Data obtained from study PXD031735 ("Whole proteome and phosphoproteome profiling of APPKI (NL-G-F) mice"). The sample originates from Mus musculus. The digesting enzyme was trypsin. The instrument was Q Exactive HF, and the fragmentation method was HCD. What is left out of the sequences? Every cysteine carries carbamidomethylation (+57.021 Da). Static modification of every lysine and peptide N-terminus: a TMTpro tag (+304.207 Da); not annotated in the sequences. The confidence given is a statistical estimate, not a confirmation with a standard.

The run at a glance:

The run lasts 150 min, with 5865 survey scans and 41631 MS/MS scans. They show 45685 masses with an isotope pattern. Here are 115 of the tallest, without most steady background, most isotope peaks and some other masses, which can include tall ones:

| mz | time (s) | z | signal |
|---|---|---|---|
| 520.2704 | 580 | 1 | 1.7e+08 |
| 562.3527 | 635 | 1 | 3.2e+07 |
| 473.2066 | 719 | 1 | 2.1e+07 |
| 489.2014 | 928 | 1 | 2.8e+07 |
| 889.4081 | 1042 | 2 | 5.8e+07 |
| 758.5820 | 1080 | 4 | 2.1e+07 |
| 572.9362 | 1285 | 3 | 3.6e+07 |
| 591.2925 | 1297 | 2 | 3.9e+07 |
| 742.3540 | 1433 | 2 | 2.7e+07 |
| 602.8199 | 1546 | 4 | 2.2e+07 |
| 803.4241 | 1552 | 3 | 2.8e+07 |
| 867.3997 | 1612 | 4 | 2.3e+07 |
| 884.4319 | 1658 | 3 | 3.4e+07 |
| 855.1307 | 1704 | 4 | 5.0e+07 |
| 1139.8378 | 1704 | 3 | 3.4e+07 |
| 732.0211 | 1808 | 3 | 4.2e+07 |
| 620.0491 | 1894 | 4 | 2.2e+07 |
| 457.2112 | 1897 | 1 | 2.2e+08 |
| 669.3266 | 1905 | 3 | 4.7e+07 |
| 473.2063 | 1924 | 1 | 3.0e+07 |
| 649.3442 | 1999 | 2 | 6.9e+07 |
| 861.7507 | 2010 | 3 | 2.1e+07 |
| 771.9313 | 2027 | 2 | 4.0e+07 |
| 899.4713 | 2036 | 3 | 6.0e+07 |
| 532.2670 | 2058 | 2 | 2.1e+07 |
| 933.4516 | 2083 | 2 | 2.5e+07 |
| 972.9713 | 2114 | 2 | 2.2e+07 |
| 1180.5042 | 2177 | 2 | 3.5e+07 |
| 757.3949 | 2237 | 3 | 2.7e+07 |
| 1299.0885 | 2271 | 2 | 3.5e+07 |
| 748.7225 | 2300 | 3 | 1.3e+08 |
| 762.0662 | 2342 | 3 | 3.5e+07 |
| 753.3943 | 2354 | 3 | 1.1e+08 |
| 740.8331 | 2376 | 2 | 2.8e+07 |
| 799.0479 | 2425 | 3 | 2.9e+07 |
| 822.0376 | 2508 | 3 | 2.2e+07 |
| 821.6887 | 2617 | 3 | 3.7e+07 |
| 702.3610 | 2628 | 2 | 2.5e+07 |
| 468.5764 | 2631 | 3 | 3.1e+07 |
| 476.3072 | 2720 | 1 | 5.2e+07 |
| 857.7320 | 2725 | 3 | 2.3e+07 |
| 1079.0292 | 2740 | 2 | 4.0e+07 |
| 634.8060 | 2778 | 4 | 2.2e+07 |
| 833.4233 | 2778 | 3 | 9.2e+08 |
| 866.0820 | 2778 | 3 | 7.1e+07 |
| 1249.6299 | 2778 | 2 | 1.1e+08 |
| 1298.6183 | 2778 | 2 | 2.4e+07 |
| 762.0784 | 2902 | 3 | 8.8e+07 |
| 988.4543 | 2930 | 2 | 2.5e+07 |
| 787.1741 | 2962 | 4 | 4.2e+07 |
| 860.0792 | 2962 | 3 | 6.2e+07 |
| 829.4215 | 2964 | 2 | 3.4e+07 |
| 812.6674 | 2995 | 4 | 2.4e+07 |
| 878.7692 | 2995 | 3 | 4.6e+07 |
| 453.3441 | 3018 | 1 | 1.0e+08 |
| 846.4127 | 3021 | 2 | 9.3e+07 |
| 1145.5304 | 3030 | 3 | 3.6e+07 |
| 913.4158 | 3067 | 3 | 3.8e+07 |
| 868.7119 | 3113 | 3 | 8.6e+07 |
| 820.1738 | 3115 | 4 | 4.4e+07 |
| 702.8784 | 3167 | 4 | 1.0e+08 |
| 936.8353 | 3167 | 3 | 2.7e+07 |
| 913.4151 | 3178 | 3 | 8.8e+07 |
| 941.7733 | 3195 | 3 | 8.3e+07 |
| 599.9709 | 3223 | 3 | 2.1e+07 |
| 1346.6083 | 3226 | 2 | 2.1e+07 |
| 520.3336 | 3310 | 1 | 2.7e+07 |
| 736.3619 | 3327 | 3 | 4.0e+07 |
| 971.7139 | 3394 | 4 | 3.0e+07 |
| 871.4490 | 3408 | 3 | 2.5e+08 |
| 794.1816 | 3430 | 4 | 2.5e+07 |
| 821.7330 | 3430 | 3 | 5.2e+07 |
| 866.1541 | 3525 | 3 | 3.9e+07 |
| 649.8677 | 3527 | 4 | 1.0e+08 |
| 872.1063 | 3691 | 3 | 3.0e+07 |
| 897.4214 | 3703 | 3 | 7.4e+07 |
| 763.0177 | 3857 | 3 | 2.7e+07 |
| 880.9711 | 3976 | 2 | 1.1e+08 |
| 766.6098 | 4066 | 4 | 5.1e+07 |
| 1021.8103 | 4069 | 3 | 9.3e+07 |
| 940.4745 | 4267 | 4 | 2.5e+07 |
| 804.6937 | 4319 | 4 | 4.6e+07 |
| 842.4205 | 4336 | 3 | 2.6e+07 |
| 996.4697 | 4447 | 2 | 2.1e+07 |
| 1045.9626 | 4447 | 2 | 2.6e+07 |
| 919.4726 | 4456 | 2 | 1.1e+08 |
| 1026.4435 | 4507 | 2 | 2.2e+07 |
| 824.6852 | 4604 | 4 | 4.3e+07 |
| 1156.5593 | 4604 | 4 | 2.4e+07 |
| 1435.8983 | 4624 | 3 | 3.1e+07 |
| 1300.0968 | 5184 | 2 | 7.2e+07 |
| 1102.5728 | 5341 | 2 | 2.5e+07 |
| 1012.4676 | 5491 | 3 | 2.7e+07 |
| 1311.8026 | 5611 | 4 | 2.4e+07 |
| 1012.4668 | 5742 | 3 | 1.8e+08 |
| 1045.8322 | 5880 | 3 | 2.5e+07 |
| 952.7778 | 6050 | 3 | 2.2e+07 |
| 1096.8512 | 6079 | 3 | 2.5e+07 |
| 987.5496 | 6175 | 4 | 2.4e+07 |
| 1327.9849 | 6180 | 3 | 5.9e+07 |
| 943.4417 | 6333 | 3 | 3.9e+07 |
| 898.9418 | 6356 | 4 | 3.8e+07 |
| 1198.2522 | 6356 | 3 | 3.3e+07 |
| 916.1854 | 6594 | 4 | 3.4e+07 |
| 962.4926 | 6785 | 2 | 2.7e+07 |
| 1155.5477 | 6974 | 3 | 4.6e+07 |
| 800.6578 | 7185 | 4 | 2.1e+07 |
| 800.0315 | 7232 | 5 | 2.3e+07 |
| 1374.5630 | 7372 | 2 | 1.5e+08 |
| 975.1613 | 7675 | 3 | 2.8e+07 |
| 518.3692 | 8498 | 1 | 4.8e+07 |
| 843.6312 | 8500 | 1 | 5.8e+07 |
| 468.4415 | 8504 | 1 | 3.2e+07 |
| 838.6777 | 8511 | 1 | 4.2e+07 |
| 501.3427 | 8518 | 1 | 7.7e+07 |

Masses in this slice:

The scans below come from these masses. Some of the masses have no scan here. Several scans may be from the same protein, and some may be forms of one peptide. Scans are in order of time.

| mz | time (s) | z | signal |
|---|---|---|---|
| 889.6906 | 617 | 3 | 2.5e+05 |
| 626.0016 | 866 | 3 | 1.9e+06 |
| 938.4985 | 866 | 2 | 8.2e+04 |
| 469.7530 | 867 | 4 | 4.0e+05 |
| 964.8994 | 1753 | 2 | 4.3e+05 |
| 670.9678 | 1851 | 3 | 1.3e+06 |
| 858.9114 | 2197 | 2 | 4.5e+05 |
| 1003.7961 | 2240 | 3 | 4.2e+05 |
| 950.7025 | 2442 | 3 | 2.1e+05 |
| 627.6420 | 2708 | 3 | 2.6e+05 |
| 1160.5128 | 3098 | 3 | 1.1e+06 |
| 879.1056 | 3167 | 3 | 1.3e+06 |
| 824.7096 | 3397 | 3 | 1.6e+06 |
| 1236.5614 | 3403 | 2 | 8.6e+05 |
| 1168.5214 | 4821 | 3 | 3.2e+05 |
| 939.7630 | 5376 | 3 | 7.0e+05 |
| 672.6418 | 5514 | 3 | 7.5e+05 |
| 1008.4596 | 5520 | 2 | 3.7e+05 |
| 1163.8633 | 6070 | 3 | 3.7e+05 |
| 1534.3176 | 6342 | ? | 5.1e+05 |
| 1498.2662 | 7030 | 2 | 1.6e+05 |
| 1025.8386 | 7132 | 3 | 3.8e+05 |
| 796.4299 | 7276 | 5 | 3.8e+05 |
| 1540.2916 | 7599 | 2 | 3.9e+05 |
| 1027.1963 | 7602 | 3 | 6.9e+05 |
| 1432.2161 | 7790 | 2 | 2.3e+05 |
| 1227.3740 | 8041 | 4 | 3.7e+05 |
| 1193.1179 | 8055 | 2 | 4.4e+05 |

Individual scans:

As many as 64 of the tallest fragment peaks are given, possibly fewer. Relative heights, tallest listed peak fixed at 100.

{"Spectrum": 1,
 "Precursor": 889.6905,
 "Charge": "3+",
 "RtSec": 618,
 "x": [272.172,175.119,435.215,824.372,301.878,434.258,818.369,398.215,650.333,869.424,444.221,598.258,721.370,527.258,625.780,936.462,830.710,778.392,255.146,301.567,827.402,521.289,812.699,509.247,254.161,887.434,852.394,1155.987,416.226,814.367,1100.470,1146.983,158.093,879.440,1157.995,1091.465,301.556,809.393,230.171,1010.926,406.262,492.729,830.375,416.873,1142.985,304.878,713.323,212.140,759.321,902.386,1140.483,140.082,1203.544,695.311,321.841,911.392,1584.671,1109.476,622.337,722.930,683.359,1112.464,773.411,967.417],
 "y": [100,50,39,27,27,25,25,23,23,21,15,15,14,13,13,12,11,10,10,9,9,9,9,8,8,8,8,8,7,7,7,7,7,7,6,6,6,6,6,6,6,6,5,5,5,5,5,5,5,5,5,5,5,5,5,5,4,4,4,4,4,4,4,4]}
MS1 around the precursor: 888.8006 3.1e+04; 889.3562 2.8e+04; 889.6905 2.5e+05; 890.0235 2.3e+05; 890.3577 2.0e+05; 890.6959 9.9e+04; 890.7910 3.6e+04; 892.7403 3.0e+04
Annotation: 175.12 y(1); 272.17 y(2); 434.26 b(1); 521.29 b(2); 650.33 b(3); 721.37 b(4); 778.39 b(5); 879.44 b(6); 936.46 b(7); 158.09 y(1)-NH3; 254.16 y(2)-H2O; 255.15 y(2)-NH3; 398.22 y(4)-H3PO4; 527.26 y(5)-H3PO4; 683.36 y(6)-H3PO4; 869.42 y(8)-H3PO4; 435.22 y(8)-H3PO4^2; 492.73 y(9)-H3PO4^2; 625.78 y(11)-H3PO4^2; 406.26 a(1); 622.34 a(3)
Top hit: ESEAGTGSS(+79.97)EHEDGEREGS(+79.97)PR
Probability correct: 0.50
Alternative assignments: ESEAGTGS(+79.97)SEHEDGEREGS(+79.97)PR (prob. 0.45)
Same sequence; the site is what is uncertain.
Source protein: DmX-like protein 2 (Dmxl2, Q8BPN8)

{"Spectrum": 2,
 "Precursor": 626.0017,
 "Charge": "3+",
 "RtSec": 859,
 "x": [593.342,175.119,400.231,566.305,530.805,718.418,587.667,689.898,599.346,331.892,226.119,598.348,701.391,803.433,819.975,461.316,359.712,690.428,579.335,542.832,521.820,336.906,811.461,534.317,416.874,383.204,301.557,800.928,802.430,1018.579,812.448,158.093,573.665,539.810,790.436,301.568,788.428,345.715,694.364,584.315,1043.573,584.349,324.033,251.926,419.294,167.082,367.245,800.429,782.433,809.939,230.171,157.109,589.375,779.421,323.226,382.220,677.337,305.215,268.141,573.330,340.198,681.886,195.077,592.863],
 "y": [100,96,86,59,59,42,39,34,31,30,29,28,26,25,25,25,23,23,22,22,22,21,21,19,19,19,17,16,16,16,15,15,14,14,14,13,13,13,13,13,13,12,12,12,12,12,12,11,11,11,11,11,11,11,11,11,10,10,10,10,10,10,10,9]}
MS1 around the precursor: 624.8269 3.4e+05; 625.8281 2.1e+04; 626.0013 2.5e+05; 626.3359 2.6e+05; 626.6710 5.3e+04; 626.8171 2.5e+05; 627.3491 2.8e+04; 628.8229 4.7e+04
Annotation: 175.12 y(1); 400.23 y(3); 461.32 b(1); 589.38 b(2); 718.42 b(3); 359.71 b(3)^2; 542.83 b(6)^2; 157.11 y(1)-H2O; 158.09 y(1)-NH3; 382.22 y(3)-H2O; 383.20 y(3)-NH3; 566.31 y(5)-H3PO4; 694.36 y(6)-H3PO4; 530.81 y(9)-H3PO4^2; 701.39 b(3)-NH3; 534.32 b(6)-NH3^2; 598.35 b(7)-NH3^2; 689.90 b(9)-H3PO4^2; 690.43 a(3); 593.34 parent-H3PO4^3; 226.12 int(QP); 367.25 int(PLR); 305.22 whole tag
Top hit: RQEPLRQPS(+79.97)PQR
Probability correct: 0.99
Source protein: Neuroligin-3 (Nlgn3, Q8BYM5)

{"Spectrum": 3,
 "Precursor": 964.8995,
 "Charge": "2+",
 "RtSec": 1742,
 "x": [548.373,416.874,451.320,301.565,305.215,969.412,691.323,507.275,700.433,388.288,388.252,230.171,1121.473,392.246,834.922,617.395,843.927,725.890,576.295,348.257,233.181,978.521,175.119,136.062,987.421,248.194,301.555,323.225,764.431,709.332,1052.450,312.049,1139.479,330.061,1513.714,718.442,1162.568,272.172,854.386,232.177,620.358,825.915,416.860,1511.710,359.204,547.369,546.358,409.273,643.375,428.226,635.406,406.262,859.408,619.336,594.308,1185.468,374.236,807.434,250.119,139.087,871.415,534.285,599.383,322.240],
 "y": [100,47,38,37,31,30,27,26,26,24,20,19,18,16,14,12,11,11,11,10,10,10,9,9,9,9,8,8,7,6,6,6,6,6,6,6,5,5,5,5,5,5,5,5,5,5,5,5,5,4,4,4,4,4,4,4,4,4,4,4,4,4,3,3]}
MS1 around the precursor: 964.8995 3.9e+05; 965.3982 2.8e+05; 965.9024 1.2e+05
Annotation: 451.32 y(1); 548.37 y(2); 392.25 b(1); 507.28 b(2); 617.40 y(3)-H3PO4; 764.43 y(4)-H3PO4; 576.30 b(3)-H3PO4; 691.32 b(4)-H3PO4; 854.39 b(5)-H3PO4; 969.41 b(6)-H3PO4; 305.22 whole tag
Top hit: SDS(+79.97)DYDM(+15.99)S(+79.97)PK
Probability correct: 0.95
Source protein: 3',5'-cyclic-AMP phosphodiesterase 4A (Pde4a, O89084)

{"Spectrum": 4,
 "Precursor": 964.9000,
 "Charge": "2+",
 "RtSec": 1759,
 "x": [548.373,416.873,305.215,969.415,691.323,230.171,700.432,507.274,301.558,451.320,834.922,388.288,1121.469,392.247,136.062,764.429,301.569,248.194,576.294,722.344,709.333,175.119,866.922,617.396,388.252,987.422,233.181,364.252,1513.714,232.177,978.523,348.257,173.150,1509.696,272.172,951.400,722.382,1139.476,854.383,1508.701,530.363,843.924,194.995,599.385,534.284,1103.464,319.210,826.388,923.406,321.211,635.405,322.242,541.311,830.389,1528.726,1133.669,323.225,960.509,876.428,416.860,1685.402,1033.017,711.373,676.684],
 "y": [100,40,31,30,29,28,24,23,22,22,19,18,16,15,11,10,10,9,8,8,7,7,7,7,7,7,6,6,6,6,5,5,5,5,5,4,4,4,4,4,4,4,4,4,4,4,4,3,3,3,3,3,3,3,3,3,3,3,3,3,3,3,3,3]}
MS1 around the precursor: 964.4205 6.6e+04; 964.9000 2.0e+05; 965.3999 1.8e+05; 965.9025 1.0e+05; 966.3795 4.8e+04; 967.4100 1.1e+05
The same precursor as scan 3 and at about the same time. Recurring here: that scan's b(1), b(2), y(1) and y(2).
Annotation: 451.32 y(1); 548.37 y(2); 392.25 b(1); 507.27 b(2); 530.36 y(2)-H2O; 617.40 y(3)-H3PO4; 764.43 y(4)-H3PO4; 576.29 b(3)-H3PO4; 691.32 b(4)-H3PO4; 854.38 b(5)-H3PO4; 969.42 b(6)-H3PO4; 364.25 a(1); 305.22 whole tag
Top hit: SDS(+79.97)DYDM(+15.99)S(+79.97)PK
Probability correct: 0.99
Source protein: 3',5'-cyclic-AMP phosphodiesterase 4A (Pde4a, O89084)

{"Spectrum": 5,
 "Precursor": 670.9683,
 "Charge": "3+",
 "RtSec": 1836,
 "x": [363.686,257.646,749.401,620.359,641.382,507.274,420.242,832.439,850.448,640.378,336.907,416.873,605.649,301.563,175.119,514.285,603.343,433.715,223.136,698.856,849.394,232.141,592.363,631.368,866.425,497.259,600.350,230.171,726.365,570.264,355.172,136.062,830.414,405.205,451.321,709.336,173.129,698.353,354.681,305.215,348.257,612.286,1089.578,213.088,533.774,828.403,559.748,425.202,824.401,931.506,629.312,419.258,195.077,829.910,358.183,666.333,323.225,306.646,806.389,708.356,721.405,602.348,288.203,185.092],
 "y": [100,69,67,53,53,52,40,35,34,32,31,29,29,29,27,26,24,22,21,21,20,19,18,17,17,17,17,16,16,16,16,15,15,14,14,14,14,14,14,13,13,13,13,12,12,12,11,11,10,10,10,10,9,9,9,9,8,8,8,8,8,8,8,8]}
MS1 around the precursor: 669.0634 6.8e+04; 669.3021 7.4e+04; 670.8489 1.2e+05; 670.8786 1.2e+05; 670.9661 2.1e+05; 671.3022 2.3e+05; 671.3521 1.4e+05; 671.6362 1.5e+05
Annotation: no assignments
Top hit: no peptide assigned

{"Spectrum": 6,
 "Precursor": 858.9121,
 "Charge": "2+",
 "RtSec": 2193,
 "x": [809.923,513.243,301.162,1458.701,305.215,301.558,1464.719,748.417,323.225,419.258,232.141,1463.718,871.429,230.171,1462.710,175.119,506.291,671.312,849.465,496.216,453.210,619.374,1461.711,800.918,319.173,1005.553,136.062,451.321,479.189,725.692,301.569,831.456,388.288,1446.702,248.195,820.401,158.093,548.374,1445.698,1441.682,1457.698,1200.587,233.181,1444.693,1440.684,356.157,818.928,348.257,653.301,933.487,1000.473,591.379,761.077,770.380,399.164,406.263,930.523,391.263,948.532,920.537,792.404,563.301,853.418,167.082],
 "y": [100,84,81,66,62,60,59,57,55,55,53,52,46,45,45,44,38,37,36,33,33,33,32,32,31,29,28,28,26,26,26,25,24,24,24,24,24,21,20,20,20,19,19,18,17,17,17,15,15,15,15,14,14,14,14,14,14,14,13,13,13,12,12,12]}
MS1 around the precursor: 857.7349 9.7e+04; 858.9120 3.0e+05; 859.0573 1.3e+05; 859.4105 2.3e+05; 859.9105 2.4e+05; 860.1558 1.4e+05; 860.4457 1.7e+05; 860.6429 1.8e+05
Annotation: 175.12 y(1); 232.14 y(2); 419.26 b(1); 506.29 b(2); 619.37 b(3); 748.42 b(4); 849.47 b(5); 948.53 b(6); 1005.55 b(7); 158.09 y(1)-NH3; 301.16 y(3)-H3PO4; 513.24 y(5)-H3PO4; 671.31 y(7)-H3PO4; 770.38 y(8)-H3PO4; 871.43 y(9)-H3PO4; 1000.47 y(10)-H3PO4; 1200.59 y(12)-H3PO4; 831.46 b(5)-H2O; 930.52 b(6)-H2O; 391.26 a(1); 591.38 a(3); 920.54 a(6); 809.92 parent-H3PO4^2; 305.22 whole tag
Top hit: NSLETVGTPDS(+79.97)GR
Probability correct: 0.95
Source protein: Isoform 4 of Synaptotagmin-7 (Syt7, Q9R0N7-4) (or a close relative)

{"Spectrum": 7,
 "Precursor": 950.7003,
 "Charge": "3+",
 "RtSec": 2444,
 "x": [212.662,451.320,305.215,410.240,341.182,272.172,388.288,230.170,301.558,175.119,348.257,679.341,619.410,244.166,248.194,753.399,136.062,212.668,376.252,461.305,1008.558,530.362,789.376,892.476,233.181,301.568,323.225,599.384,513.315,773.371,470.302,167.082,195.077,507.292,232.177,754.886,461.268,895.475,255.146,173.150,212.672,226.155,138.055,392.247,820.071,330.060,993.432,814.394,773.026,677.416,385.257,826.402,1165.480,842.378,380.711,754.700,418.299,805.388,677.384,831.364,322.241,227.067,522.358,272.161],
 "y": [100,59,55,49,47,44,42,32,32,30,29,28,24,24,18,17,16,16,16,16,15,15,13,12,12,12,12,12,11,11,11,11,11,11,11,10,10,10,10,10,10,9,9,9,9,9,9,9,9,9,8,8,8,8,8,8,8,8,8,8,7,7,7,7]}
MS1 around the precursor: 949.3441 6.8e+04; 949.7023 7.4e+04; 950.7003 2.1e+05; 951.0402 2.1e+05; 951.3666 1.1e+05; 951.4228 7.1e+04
Annotation: no assignments
Top hit: none found

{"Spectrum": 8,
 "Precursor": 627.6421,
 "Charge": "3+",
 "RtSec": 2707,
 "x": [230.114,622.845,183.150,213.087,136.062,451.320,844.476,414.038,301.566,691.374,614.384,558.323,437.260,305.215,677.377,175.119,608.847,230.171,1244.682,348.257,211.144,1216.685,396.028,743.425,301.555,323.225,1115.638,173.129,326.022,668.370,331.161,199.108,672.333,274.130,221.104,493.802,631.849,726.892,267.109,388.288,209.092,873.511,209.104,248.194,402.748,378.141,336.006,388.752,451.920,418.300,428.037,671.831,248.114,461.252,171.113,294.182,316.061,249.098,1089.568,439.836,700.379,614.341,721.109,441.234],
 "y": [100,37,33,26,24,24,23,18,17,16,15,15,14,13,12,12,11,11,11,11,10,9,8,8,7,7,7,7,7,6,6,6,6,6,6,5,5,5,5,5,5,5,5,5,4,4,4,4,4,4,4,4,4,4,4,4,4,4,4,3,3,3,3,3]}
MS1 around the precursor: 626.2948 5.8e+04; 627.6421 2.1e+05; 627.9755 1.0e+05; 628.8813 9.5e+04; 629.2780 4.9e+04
Annotation: 230.11 y(2); 331.16 y(3); 418.30 b(1); 402.75 b(4)^2; 671.83 b(8)^2; 213.09 y(2)-NH3; 873.51 b(5)-H3PO4; 437.26 b(5)-H3PO4^2; 493.80 b(6)-H3PO4^2; 1115.64 b(7)-H3PO4; 558.32 b(7)-H3PO4^2; 1244.68 b(8)-H3PO4; 622.85 b(8)-H3PO4^2; 691.37 b(9)-H3PO4^2; 726.89 b(10)-H3PO4^2; 305.22 whole tag; 672.33 b(8)^2 iso1
Top hit: LRTES(+79.97)IEEHATPN
Probability correct: 0.60
Source protein: DmX-like protein 2 (Dmxl2, Q8BPN8), if the peptide is right

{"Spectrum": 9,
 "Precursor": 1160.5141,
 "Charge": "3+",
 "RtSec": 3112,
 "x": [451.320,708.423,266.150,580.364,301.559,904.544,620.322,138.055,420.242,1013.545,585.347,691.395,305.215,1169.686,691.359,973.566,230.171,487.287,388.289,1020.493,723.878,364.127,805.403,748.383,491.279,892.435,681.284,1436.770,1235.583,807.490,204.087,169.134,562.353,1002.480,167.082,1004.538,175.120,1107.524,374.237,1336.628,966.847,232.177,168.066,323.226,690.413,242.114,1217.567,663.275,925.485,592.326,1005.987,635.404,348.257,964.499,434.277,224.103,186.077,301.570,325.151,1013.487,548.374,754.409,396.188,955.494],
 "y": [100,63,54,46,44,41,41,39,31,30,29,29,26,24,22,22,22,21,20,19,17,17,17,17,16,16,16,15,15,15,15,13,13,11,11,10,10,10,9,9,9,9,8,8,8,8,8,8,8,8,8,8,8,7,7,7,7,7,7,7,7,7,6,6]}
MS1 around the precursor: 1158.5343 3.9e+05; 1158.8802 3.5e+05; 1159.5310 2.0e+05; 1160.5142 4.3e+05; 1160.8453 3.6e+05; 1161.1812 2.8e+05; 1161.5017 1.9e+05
Annotation: 451.32 y(1); 580.36 y(2); 708.42 y(3); 807.49 y(4); 904.54 y(5); 420.24 b(1); 491.28 b(2); 620.32 b(3); 691.36 b(4); 748.38 b(5); 805.40 b(6); 892.44 b(7); 1020.49 b(8); 1107.52 b(9); 1235.58 b(10); 1336.63 b(11); 562.35 y(2)-H2O; 690.41 y(3)-H2O; 691.40 y(3)-NH3; 973.57 y(6)-H3PO4; 487.29 y(6)-H3PO4^2; 1169.69 y(8)-H3PO4; 585.35 y(8)-H3PO4^2; 1002.48 b(8)-H2O; 1217.57 b(10)-H2O; 592.33 a(3); 224.10 int(PGS-H2O); 242.11 int(PGS); 364.13 int(PVS(+79.97)); 305.22 whole tag
Top hit: DAEAGGSQSQTPGSTAS(+79.97)S(+79.97)EPVS(+79.97)PVQEK
Probability correct: 0.20
Alternative assignments: DAEAGGSQSQTPGS(+79.97)TASS(+79.97)EPVS(+79.97)PVQEK (prob. 0.15); DAEAGGSQSQTPGS(+79.97)TAS(+79.97)SEPVS(+79.97)PVQEK (prob. 0.15); DAEAGGSQSQTPGST(+79.97)ASS(+79.97)EPVS(+79.97)PVQEK (prob. 0.15)
Same sequence; the site is what is uncertain.
Source protein: Rho GTPase-activating protein 32 (Arhgap32, Q811P8), if the peptide is right

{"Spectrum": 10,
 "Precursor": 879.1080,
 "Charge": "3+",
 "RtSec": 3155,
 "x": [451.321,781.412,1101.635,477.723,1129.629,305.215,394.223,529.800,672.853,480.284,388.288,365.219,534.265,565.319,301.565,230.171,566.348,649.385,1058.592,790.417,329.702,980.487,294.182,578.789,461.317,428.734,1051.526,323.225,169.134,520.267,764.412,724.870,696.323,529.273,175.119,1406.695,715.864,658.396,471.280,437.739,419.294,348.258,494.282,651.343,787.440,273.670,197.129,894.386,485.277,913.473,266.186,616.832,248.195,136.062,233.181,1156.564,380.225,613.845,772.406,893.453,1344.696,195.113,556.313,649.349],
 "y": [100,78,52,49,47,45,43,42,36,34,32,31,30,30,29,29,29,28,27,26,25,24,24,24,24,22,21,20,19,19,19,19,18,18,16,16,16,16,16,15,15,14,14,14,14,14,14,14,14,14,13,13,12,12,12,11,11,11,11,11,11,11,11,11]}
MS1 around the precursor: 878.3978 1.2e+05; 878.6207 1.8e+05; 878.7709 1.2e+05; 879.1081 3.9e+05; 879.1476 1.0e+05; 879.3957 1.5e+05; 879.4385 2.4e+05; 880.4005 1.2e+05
Annotation: 451.32 y(1); 566.35 y(2); 461.32 b(1); 1156.56 b(7); 578.79 b(7)^2; 649.39 y(3)-CH4SO; 764.41 y(4)-CH4SO; 893.45 y(5)-CH4SO; 980.49 y(6)-CH4SO; 1051.53 y(7)-CH4SO; 1344.70 y(10)-CH4SO; 658.40 b(3)-H3PO4; 329.70 b(3)-H3PO4^2; 787.44 b(4)-H3PO4; 394.22 b(4)-H3PO4^2; 437.74 b(5)-H3PO4^2; 477.72 b(5)-H2O^2; 494.28 b(6)-H3PO4^2; 534.27 b(6)-H2O^2; 1058.59 b(7)-H3PO4; 529.80 b(7)-H3PO4^2; 1129.63 b(8)-H3PO4; 565.32 b(8)-H3PO4^2; 613.85 b(9)-H3PO4^2; 294.18 int(PPV); 365.22 int(APPV); 305.22 whole tag
Top hit: RQS(+79.97)ESIAAPPVASEDM(+15.99)DK
Probability correct: 0.99
Source protein: DmX-like protein 2 (Dmxl2, Q8BPN8)

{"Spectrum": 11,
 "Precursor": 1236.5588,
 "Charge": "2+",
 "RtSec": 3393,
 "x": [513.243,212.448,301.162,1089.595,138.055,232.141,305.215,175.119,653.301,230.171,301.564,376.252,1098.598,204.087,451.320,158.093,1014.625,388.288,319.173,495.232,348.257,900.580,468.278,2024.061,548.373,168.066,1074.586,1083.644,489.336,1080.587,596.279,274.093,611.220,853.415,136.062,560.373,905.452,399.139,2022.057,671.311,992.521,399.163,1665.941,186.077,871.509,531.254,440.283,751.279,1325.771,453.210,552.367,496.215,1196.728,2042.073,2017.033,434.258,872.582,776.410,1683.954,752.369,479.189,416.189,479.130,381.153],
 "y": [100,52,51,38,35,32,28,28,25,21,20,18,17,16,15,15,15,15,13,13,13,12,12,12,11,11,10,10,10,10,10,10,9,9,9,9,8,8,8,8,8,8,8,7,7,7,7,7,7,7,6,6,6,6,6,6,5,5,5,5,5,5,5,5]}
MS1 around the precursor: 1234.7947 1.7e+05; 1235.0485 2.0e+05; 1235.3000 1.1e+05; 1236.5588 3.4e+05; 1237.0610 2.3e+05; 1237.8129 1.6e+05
Annotation: 175.12 y(1); 232.14 y(2); 399.14 y(3); 611.22 y(5); 468.28 b(1); 900.58 b(2); 1014.63 b(3); 158.09 y(1)-NH3; 301.16 y(3)-H3PO4; 416.19 y(4)-H3PO4; 513.24 y(5)-H3PO4; 751.28 y(7)-H3PO4; 1083.64 b(4)-H3PO4; 1196.73 b(5)-H3PO4; 1325.77 b(6)-H3PO4; 440.28 a(1); 872.58 a(2); 305.22 whole tag
Top hit: YKNS(+79.97)LETVGT(+79.97)PDS(+79.97)GR
Probability correct: 0.65
Alternative assignments: YKNS(+79.97)LET(+79.97)VGTPDS(+79.97)GR (prob. 0.25); YKNSLET(+79.97)VGT(+79.97)PDS(+79.97)GR (prob. 0.05)
Same sequence; the site is what is uncertain.
Source protein: Isoform 4 of Synaptotagmin-7 (Syt7, Q9R0N7-4) (or a close relative)

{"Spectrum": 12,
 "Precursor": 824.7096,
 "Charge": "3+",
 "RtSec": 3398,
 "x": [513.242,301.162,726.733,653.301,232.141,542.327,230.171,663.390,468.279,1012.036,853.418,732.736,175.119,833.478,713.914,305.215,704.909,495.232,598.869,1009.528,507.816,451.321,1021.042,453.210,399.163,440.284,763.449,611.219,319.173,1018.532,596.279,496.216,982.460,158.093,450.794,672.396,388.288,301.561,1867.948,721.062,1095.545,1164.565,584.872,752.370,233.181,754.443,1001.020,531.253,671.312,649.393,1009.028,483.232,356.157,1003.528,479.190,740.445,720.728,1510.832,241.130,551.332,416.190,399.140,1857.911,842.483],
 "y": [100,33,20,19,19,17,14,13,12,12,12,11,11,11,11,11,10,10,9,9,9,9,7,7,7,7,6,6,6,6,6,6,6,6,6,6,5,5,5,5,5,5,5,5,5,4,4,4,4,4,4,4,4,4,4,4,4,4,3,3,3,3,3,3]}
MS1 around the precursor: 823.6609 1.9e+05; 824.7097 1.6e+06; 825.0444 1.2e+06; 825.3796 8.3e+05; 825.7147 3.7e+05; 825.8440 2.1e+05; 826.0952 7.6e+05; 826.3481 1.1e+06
Annotation: 175.12 y(1); 232.14 y(2); 399.14 y(3); 611.22 y(5); 468.28 b(1); 450.79 b(2)^2; 507.82 b(3)^2; 158.09 y(1)-NH3; 301.16 y(3)-H3PO4; 416.19 y(4)-H3PO4; 513.24 y(5)-H3PO4; 542.33 b(4)-H3PO4^2; 598.87 b(5)-H3PO4^2; 663.39 b(6)-H3PO4^2; 713.91 b(7)-H3PO4^2; 763.45 b(8)-H3PO4^2; 440.28 a(1); 305.22 whole tag
Top hit: YKNS(+79.97)LETVGT(+79.97)PDS(+79.97)GR
Probability correct: 0.85
Alternative assignments: YKNS(+79.97)LET(+79.97)VGTPDS(+79.97)GR (prob. 0.05)
Same sequence; the site is what is uncertain.
Source protein: Isoform 4 of Synaptotagmin-7 (Syt7, Q9R0N7-4) (or a close relative)

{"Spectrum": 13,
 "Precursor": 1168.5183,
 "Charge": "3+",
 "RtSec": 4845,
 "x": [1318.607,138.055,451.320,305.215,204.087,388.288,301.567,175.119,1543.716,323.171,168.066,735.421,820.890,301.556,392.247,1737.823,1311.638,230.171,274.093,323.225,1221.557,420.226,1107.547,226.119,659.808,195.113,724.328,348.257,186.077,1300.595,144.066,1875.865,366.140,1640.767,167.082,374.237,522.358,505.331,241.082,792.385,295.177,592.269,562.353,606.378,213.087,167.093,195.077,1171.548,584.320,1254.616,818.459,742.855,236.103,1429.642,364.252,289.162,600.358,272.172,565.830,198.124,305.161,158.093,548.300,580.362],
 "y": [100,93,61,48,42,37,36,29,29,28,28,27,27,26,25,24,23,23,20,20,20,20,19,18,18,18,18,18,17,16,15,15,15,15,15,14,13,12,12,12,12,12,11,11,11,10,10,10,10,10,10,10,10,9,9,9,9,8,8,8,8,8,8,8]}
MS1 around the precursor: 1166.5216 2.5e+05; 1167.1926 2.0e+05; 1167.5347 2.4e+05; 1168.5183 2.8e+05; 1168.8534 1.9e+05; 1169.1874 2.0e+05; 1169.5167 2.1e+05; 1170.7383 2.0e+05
Annotation: 175.12 y(1); 289.16 y(2); 592.27 y(5); 792.39 y(7); 1221.56 y(11); 659.81 y(12)^2; 1543.72 y(14); 1640.77 y(15); 820.89 y(15)^2; 1737.82 y(16); 392.25 b(1); 505.33 b(2); 606.38 b(3); 735.42 b(4); 1171.55 b(8); 1318.61 b(9); 158.09 y(1)-NH3; 1429.64 y(13)-NH3; 818.46 b(5)-CH4SO; 1107.55 b(8)-CH4SO; 1254.62 b(9)-CH4SO; 1300.60 b(9)-H2O; 1311.64 b(10)-CH4SO; 364.25 a(1); 323.17 int(PPQ); 420.23 int(PPPQ); 305.22 whole tag
Top hit: SLTEM(+15.99)SSDFGHSS(+79.97)PPPQPPSMNSLSSENR
Probability correct: 0.75
Alternative assignments: SLTEM(+15.99)SSDFGHS(+79.97)SPPPQPPSMNSLSSENR (prob. 0.15)
Same sequence; the site is what is uncertain.
Source protein: Ubiquitin carboxyl-terminal hydrolase CYLD (Cyld, Q80TQ2)

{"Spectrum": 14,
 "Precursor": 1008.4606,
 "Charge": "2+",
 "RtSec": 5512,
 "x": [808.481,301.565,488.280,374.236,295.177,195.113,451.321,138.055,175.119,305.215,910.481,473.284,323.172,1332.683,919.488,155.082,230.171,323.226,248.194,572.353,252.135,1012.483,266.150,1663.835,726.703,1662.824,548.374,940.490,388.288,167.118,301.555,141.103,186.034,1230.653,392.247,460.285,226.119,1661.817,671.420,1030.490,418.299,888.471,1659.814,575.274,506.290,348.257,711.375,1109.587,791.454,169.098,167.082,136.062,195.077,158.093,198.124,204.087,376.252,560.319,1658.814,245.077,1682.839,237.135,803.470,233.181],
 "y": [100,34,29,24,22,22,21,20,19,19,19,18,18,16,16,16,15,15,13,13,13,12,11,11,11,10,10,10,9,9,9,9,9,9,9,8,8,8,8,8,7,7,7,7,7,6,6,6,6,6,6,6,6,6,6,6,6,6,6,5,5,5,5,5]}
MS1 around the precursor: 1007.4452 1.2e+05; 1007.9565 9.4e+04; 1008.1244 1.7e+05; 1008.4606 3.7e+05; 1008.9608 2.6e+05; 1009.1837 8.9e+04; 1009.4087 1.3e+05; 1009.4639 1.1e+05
Annotation: 175.12 y(1); 473.28 y(4); 572.35 y(5); 671.42 y(6); 808.48 y(7); 1109.59 y(9); 158.09 y(1)-NH3; 791.45 y(7)-NH3; 1332.68 y(12)-H3PO4; 488.28 b(2)-H3PO4; 305.22 whole tag
Top hit: S(+79.97)NPGS(+79.97)WDHVVGQIR
Probability correct: 0.99
Source protein: Isoform 4 of Synaptotagmin-7 (Syt7, Q9R0N7-4) (or a close relative)

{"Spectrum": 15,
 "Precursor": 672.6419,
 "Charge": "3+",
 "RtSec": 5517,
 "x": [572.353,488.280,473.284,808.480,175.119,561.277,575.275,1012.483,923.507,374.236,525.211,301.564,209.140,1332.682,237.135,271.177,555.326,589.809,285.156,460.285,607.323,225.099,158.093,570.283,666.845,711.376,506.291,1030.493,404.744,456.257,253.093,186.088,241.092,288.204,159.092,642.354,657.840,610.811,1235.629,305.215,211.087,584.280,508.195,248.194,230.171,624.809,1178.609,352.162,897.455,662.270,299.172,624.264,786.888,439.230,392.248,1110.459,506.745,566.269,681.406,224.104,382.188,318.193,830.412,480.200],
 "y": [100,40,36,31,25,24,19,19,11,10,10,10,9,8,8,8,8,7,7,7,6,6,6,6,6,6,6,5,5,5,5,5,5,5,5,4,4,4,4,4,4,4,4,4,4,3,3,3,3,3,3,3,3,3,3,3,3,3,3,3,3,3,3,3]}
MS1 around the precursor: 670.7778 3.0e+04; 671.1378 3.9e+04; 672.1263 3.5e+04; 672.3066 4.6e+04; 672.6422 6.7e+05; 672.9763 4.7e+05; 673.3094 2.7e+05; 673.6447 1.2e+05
Same neutral mass as scan 14, in a different charge state and at about the same time. Recurring here: that scan's y(1), y(4), y(5) and y(7).
Annotation: 175.12 y(1); 288.20 y(2); 473.28 y(4); 572.35 y(5); 808.48 y(7); 404.74 y(7)^2; 923.51 y(8); 158.09 y(1)-NH3; 271.18 y(2)-NH3; 456.26 y(4)-NH3; 555.33 y(5)-NH3; 1178.61 y(10)-H3PO4; 589.81 y(10)-H3PO4^2; 1235.63 y(11)-H3PO4; 1332.68 y(12)-H3PO4; 666.85 y(12)-H3PO4^2; 488.28 b(2)-H3PO4; 642.35 b(4)-H3PO4; 1110.46 b(7)-H3PO4; 624.26 b(8)-H3PO4^2; 186.09 int(GQ); 209.14 int(HV-CO); 225.10 int(DH-CO); 237.14 int(HV); 253.09 int(DH); 285.16 int(VGQ); 299.17 int(GQI); 352.16 int(DHV); 159.09 immonium W; 305.22 whole tag
Top hit: S(+79.97)NPGS(+79.97)WDHVVGQIR
Probability correct: 0.99
Source protein: Isoform 4 of Synaptotagmin-7 (Syt7, Q9R0N7-4) (or a close relative)

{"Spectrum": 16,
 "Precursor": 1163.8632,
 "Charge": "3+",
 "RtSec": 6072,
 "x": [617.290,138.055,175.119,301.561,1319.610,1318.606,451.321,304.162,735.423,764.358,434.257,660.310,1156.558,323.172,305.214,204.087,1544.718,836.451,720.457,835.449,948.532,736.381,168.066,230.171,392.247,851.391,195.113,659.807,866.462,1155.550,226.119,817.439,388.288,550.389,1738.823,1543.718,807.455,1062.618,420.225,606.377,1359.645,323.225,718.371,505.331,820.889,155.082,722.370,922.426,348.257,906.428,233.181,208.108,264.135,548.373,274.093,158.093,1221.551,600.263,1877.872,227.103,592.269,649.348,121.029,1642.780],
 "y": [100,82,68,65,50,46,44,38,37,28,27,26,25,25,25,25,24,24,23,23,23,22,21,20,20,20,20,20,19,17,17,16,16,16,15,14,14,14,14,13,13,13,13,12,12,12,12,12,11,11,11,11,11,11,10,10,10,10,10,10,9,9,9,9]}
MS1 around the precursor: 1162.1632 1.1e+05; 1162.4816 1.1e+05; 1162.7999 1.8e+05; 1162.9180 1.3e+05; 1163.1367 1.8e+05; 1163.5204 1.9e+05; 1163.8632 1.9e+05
Annotation: 175.12 y(1); 592.27 y(5); 906.43 y(8); 1221.55 y(11); 1318.61 y(12); 659.81 y(12)^2; 1543.72 y(14); 820.89 y(15)^2; 392.25 b(1); 505.33 b(2); 606.38 b(3); 735.42 b(4); 866.46 b(5); 1155.55 b(8); 1359.65 b(10); 158.09 y(1)-NH3; 323.17 int(PPQ); 420.23 int(PPPQ); 305.21 whole tag; 660.31 y(12)^2 iso1; 1156.56 b(8) iso1; 1319.61 y(12) iso1; 1544.72 y(14) iso1
Top hit: SLTEMSSDFGHSS(+79.97)PPPQPPSMNSLSSENR picked at isotope +2
Probability correct: 0.70
Alternative assignments: SLTEMSSDFGHS(+79.97)SPPPQPPSMNSLSSENR picked at isotope +2 (prob. 0.30)
Same sequence; the site is what is uncertain.
Source protein: Ubiquitin carboxyl-terminal hydrolase CYLD (Cyld, Q80TQ2)

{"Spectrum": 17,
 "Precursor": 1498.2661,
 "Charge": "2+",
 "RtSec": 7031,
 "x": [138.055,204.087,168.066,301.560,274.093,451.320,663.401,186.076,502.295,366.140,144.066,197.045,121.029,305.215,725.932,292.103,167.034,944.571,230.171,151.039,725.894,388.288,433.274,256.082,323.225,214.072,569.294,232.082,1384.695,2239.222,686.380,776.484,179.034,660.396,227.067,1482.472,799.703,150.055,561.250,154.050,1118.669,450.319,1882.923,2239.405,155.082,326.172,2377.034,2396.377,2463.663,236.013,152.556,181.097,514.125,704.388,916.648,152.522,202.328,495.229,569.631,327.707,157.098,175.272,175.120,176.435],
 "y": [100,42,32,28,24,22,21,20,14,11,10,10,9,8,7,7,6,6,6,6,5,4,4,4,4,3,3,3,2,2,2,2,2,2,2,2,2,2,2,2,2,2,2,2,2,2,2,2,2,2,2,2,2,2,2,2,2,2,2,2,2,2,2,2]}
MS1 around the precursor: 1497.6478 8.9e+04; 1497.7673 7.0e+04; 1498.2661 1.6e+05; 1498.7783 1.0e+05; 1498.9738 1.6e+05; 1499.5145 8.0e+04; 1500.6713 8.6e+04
Annotation: 451.32 y(1); 663.40 y(3); 776.48 y(4); 944.57 y(6); 433.27 b(1); 704.39 b(4); 502.30 b(2)-H2O; 686.38 b(4)-H2O; 1384.70 b(10)-H2O; 305.22 whole tag
Top hit: QSPSPTLEEEPGVLS(+79.97)DPALPDK picked at isotope +1
Probability correct: 0.60
Alternative assignments: QS(+79.97)PSPTLEEEPGVLSDPALPDK picked at isotope +1 (prob. 0.15); QSPSPT(+79.97)LEEEPGVLSDPALPDK picked at isotope +1 (prob. 0.10)
Same sequence; the site is what is uncertain.
Source protein: 3',5'-cyclic-AMP phosphodiesterase 4A (Pde4a, O89084)

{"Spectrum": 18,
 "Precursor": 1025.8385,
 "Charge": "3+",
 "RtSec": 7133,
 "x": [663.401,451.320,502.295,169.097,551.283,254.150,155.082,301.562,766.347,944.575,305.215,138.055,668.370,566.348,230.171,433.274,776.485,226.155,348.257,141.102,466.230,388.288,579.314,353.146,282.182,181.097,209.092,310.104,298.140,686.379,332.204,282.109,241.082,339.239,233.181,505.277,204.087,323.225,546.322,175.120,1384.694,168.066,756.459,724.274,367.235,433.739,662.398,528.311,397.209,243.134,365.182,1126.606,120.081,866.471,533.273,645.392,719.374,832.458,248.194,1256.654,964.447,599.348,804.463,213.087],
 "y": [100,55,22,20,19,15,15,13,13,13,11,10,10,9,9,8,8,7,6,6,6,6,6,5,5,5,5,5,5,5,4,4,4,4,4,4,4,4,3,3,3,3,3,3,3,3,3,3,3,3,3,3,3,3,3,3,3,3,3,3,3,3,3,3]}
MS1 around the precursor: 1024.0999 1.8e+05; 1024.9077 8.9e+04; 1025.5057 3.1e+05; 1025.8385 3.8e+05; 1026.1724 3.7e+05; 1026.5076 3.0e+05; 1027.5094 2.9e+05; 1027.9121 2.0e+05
Annotation: 451.32 y(1); 566.35 y(2); 663.40 y(3); 332.20 y(3)^2; 776.49 y(4); 944.58 y(6); 433.27 b(1); 645.39 y(3)-H2O; 502.30 b(2)-H3PO4; 599.35 b(3)-H3PO4; 686.38 b(4)-H3PO4; 766.35 b(4)-H2O; 964.45 b(6)-H2O; 1126.61 b(8)-H3PO4; 1384.69 b(10)-H3PO4; 141.10 int(PA-CO); 155.08 int(PG); 169.10 int(PA); 213.09 int(DP); 243.13 int(LE); 254.15 int(PGV); 282.18 int(PAL); 367.24 int(PGVL); 397.21 int(DPAL); 305.22 whole tag
Top hit: QS(+79.97)PSPTLEEEPGVLS(+79.97)DPALPDK picked at isotope +1
Probability correct: 0.95
Source protein: 3',5'-cyclic-AMP phosphodiesterase 4A (Pde4a, O89084)

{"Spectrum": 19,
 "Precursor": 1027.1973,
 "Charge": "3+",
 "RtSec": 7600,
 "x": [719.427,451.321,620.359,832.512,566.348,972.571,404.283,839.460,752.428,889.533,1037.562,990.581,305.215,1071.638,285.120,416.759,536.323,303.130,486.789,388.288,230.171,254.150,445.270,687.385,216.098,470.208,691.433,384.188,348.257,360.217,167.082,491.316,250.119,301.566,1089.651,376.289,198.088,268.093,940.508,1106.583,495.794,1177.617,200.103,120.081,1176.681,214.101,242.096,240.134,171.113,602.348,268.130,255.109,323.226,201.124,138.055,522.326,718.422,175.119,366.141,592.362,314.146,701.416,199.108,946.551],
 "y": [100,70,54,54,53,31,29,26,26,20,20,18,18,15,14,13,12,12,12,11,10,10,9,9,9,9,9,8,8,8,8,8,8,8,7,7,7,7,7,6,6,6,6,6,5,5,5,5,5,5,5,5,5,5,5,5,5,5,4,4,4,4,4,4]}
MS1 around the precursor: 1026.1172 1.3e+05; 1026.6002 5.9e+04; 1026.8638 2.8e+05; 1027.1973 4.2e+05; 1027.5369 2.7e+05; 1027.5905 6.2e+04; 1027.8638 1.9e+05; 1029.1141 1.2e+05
Annotation: 451.32 y(1); 566.35 y(2); 752.43 y(3); 839.46 y(4); 940.51 y(5); 1037.56 y(6); 404.28 b(1); 491.32 b(2); 620.36 b(3); 719.43 b(4); 832.51 b(5); 889.53 b(6); 990.58 b(7); 1089.65 b(8); 1176.68 b(9); 1106.58 y(7)-H3PO4; 1177.62 y(8)-H3PO4; 602.35 b(3)-H2O; 701.42 b(4)-H2O; 972.57 b(7)-H2O; 1071.64 b(8)-H2O; 376.29 a(1); 592.36 a(3); 691.43 a(4); 171.11 int(IG); 198.09 int(NT-H2O); 199.11 int(PT); 200.10 int(AQ); 201.12 int(TV); 216.10 int(NT); 285.12 int(SNT-H2O); 303.13 int(SNT); 314.15 int(AQN); 305.22 whole tag
Top hit: VSEVIGTVSNTVAQNAS(+79.97)PTSWDK picked at isotope +1
Probability correct: 0.90
Alternative assignments: VSEVIGTVSNT(+79.97)VAQNASPTSWDK picked at isotope +1 (prob. 0.05)
Same sequence; the site is what is uncertain.
Source protein: Rho GTPase-activating protein 32 (Arhgap32, Q811P8)

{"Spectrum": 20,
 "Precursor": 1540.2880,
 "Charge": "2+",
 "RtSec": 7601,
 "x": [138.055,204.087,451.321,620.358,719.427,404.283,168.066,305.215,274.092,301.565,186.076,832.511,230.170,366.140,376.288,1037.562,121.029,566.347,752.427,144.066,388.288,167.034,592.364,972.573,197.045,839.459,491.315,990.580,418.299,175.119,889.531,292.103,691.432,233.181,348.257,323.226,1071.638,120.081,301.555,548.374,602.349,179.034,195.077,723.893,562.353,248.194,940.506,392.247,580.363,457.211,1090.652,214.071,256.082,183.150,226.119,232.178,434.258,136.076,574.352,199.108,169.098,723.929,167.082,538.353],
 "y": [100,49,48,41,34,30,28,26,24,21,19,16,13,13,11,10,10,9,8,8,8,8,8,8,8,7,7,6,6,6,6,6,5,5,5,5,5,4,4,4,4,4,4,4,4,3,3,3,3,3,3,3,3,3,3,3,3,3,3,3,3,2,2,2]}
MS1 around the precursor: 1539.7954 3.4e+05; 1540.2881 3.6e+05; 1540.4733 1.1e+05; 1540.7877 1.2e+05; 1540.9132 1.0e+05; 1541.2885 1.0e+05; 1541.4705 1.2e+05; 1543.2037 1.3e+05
Annotation: 451.32 y(1); 566.35 y(2); 752.43 y(3); 839.46 y(4); 940.51 y(5); 1037.56 y(6); 404.28 b(1); 491.32 b(2); 620.36 b(3); 719.43 b(4); 832.51 b(5); 889.53 b(6); 990.58 b(7); 602.35 b(3)-H2O; 972.57 b(7)-H2O; 1071.64 b(8)-H2O; 376.29 a(1); 592.36 a(3); 691.43 a(4); 305.22 whole tag
Top hit: VSEVIGTVSNTVAQNAS(+79.97)PTSWDK picked at isotope +1
Probability correct: 0.80
Alternative assignments: VSEVIGTVS(+79.97)NTVAQNASPTSWDK picked at isotope +1 (prob. 0.10)
Same sequence; the site is what is uncertain.
Source protein: Rho GTPase-activating protein 32 (Arhgap32, Q811P8)

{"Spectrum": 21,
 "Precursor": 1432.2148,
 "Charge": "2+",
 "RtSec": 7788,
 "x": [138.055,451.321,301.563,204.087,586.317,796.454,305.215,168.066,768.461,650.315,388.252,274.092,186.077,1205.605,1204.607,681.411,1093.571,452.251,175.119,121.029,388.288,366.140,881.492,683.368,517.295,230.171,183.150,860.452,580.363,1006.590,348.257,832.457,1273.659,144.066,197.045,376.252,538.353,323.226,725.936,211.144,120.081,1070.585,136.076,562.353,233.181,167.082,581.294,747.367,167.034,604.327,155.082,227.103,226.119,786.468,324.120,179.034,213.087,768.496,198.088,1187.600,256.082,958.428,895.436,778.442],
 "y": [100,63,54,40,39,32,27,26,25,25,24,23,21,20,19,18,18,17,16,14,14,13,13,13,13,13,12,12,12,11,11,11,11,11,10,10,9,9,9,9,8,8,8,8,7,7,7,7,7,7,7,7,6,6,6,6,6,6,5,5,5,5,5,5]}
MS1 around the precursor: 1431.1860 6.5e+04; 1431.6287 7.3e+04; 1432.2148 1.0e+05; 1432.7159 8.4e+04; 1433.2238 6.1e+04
Annotation: 451.32 y(1); 580.36 y(2); 681.41 y(3); 881.49 y(5); 1093.57 y(7); 452.25 b(1); 581.29 b(2); 958.43 b(5); 562.35 y(2)-H2O; 1273.66 y(9)-H3PO4; 517.30 b(2)-CH4SO; 650.32 b(3)-H3PO4; 747.37 b(4)-H3PO4; 860.45 b(5)-H3PO4; 1070.59 b(7)-H3PO4; 305.22 whole tag
Top hit: M(+15.99)ES(+79.97)PIPILPLPT(+79.97)PDAETEK picked at isotope +1
Probability correct: 0.99
Source protein: Septin-5 (Septin5, Q9Z2Q6)

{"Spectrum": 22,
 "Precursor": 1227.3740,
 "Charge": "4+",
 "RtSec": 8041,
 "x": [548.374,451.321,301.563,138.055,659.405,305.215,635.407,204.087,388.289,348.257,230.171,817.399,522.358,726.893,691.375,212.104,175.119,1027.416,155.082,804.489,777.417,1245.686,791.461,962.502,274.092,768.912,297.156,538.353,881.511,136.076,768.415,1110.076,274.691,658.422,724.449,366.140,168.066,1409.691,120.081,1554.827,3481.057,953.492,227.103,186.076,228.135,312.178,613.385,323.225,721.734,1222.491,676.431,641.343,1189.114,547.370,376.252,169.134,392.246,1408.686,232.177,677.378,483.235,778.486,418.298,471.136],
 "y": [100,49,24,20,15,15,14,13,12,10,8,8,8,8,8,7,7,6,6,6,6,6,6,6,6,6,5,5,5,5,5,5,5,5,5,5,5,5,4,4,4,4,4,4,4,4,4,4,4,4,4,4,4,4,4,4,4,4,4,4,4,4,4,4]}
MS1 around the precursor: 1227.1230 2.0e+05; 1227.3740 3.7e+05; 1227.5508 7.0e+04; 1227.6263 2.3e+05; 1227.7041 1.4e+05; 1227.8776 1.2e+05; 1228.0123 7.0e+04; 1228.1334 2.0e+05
Annotation: 451.32 y(1); 548.37 y(2); 274.69 y(2)^2; 676.43 y(3); 791.46 y(4); 1408.69 y(10); 418.30 b(1); 804.49 b(4); 659.41 y(3)-NH3; 658.42 b(3)-NH3; 691.38 b(9)-H3PO4^2; 726.89 b(10)-H3PO4^2; 777.42 b(11)-H3PO4^2; 817.40 b(11)-H2O^2; 1110.08 b(18)-H3PO4^2; 155.08 int(PG); 212.10 int(PN); 228.14 int(IN); 297.16 int(PAQ); 483.24 int(PAQW); 305.22 whole tag; 1409.69 y(10) iso1
Top hit: LRTES(+79.97)IEEHATPNSAPAQWPGVSSLINLLSSAQDEDQPK picked at isotope +2
Probability correct: 0.80
Alternative assignments: LRTESIEEHAT(+79.97)PNSAPAQWPGVSSLINLLSSAQDEDQPK picked at isotope +2 (prob. 0.05)
Same sequence; the site is what is uncertain.
Source protein: DmX-like protein 2 (Dmxl2, Q8BPN8)

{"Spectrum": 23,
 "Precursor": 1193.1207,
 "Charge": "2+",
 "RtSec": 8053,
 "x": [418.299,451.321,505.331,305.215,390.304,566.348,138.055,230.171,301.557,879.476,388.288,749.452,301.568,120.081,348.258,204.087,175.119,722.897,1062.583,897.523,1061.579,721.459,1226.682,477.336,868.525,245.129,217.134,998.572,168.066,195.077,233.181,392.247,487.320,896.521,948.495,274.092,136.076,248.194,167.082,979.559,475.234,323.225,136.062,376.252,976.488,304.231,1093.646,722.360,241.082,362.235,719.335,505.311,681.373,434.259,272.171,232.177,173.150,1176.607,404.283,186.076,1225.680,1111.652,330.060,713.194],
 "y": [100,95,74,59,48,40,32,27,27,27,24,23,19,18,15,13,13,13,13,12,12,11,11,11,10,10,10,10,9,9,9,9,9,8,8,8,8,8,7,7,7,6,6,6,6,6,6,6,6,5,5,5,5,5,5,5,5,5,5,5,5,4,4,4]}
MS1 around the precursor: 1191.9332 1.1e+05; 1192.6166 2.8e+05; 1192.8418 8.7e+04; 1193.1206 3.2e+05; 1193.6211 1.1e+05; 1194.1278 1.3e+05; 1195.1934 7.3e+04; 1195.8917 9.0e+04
Annotation: 451.32 y(1); 566.35 y(2); 681.37 y(3); 879.48 y(5); 418.30 b(1); 505.33 b(2); 749.45 b(4); 896.52 b(5); 1225.68 b(8); 948.50 y(6)-H3PO4; 1061.58 y(7)-H3PO4; 1176.61 y(8)-H3PO4; 487.32 b(2)-H2O; 979.56 b(6)-H2O; 390.30 a(1); 477.34 a(2); 721.46 a(4); 868.53 a(5); 217.13 int(PF-CO); 245.13 int(PF); 120.08 immonium F; 305.22 whole tag; 897.52 b(5) iso1; 1062.58 y(7)-H3PO4 iso1; 1226.68 b(8) iso1
Top hit: LSPFFTLDLS(+79.97)PTDDK picked at isotope +1
Probability correct: 0.99
Source protein: Rho GTPase-activating protein 32 (Arhgap32, Q811P8)

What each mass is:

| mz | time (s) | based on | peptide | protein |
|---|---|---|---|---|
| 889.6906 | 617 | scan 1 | ESEAGTGSS(+79.97)EHEDGEREGS(+79.97)PR (site uncertain) | Dmxl2 |
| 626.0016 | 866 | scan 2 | RQEPLRQPS(+79.97)PQR | Nlgn3 |
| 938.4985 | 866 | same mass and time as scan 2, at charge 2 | RQEPLRQPS(+79.97)PQR | Nlgn3 |
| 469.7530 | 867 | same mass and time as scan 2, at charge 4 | RQEPLRQPS(+79.97)PQR | Nlgn3 |
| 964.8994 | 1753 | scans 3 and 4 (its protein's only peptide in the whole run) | SDS(+79.97)DYDM(+15.99)S(+79.97)PK | Pde4a (rests on one peptide) |
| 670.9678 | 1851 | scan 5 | unassigned | - |
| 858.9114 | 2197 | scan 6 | NSLETVGTPDS(+79.97)GR | Syt7 (or a close relative) |
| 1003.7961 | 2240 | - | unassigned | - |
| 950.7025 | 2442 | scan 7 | unassigned | - |
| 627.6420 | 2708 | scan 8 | LRTES(+79.97)IEEHATPN (uncertain) | Dmxl2, if the peptide is right |
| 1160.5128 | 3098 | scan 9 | DAEAGGSQSQTPGSTAS(+79.97)S(+79.97)EPVS(+79.97)PVQEK (only a guess) | Arhgap32, if the peptide is right |
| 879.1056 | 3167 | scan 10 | RQS(+79.97)ESIAAPPVASEDM(+15.99)DK | Dmxl2 |
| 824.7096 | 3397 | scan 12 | YKNS(+79.97)LETVGT(+79.97)PDS(+79.97)GR (site uncertain) | Syt7 (or a close relative) |
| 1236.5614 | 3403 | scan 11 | YKNS(+79.97)LETVGT(+79.97)PDS(+79.97)GR (site uncertain) | Syt7 (or a close relative) |
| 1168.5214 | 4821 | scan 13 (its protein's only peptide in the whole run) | SLTEM(+15.99)SSDFGHSS(+79.97)PPPQPPSMNSLSSENR (site uncertain) | Cyld (rests on one peptide) |
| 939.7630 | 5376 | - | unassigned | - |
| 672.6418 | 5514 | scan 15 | S(+79.97)NPGS(+79.97)WDHVVGQIR | Syt7 (or a close relative) |
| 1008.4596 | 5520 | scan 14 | S(+79.97)NPGS(+79.97)WDHVVGQIR | Syt7 (or a close relative) |
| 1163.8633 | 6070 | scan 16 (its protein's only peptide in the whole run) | SLTEMSSDFGHSS(+79.97)PPPQPPSMNSLSSENR picked at isotope +2 (site uncertain) | Cyld (rests on one peptide) |
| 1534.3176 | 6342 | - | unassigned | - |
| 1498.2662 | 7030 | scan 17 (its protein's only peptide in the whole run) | QSPSPTLEEEPGVLS(+79.97)DPALPDK picked at isotope +1 (site uncertain) | Pde4a (rests on one peptide) |
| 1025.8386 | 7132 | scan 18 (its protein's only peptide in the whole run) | QS(+79.97)PSPTLEEEPGVLS(+79.97)DPALPDK picked at isotope +1 | Pde4a (rests on one peptide) |
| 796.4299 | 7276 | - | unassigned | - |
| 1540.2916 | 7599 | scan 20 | VSEVIGTVSNTVAQNAS(+79.97)PTSWDK picked at isotope +1 (site uncertain) | Arhgap32 |
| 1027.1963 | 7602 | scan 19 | VSEVIGTVSNTVAQNAS(+79.97)PTSWDK picked at isotope +1 (site uncertain) | Arhgap32 |
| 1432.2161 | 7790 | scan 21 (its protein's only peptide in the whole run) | M(+15.99)ES(+79.97)PIPILPLPT(+79.97)PDAETEK picked at isotope +1 | Septin5 (rests on one peptide) |
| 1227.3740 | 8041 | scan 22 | LRTES(+79.97)IEEHATPNSAPAQWPGVSSLINLLSSAQDEDQPK picked at isotope +2 (site uncertain) | Dmxl2 |
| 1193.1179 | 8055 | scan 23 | LSPFFTLDLS(+79.97)PTDDK picked at isotope +1 | Arhgap32 |

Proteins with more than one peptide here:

- Scans 1, 10 and 22: 3 peptides of DmX-like protein 2 (Dmxl2, Q8BPN8). These scans cover residues 455-475, 2296-2334 and 2392-2409 of its 3032 residues. Scan 8 may belong here too.
- Scans 3, 4, 17 and 18: 2 peptides of 3',5'-cyclic-AMP phosphodiesterase 4A (Pde4a, O89084). These scans cover residues 145-154 and 671-692 of its 844 residues.
- Scans 6, 11, 12, 14 and 15: 3 peptides of Isoform 4 of Synaptotagmin-7 (Syt7, Q9R0N7-4). These scans cover residues 49-63 and 172-185 of its 567 residues. Each could also come from a close relative.
- Scans 19, 20 and 23: 2 peptides of Rho GTPase-activating protein 32 (Arhgap32, Q811P8). These scans cover residues 862-876 and 919-941 of its 2089 residues. Scan 9 may belong here too.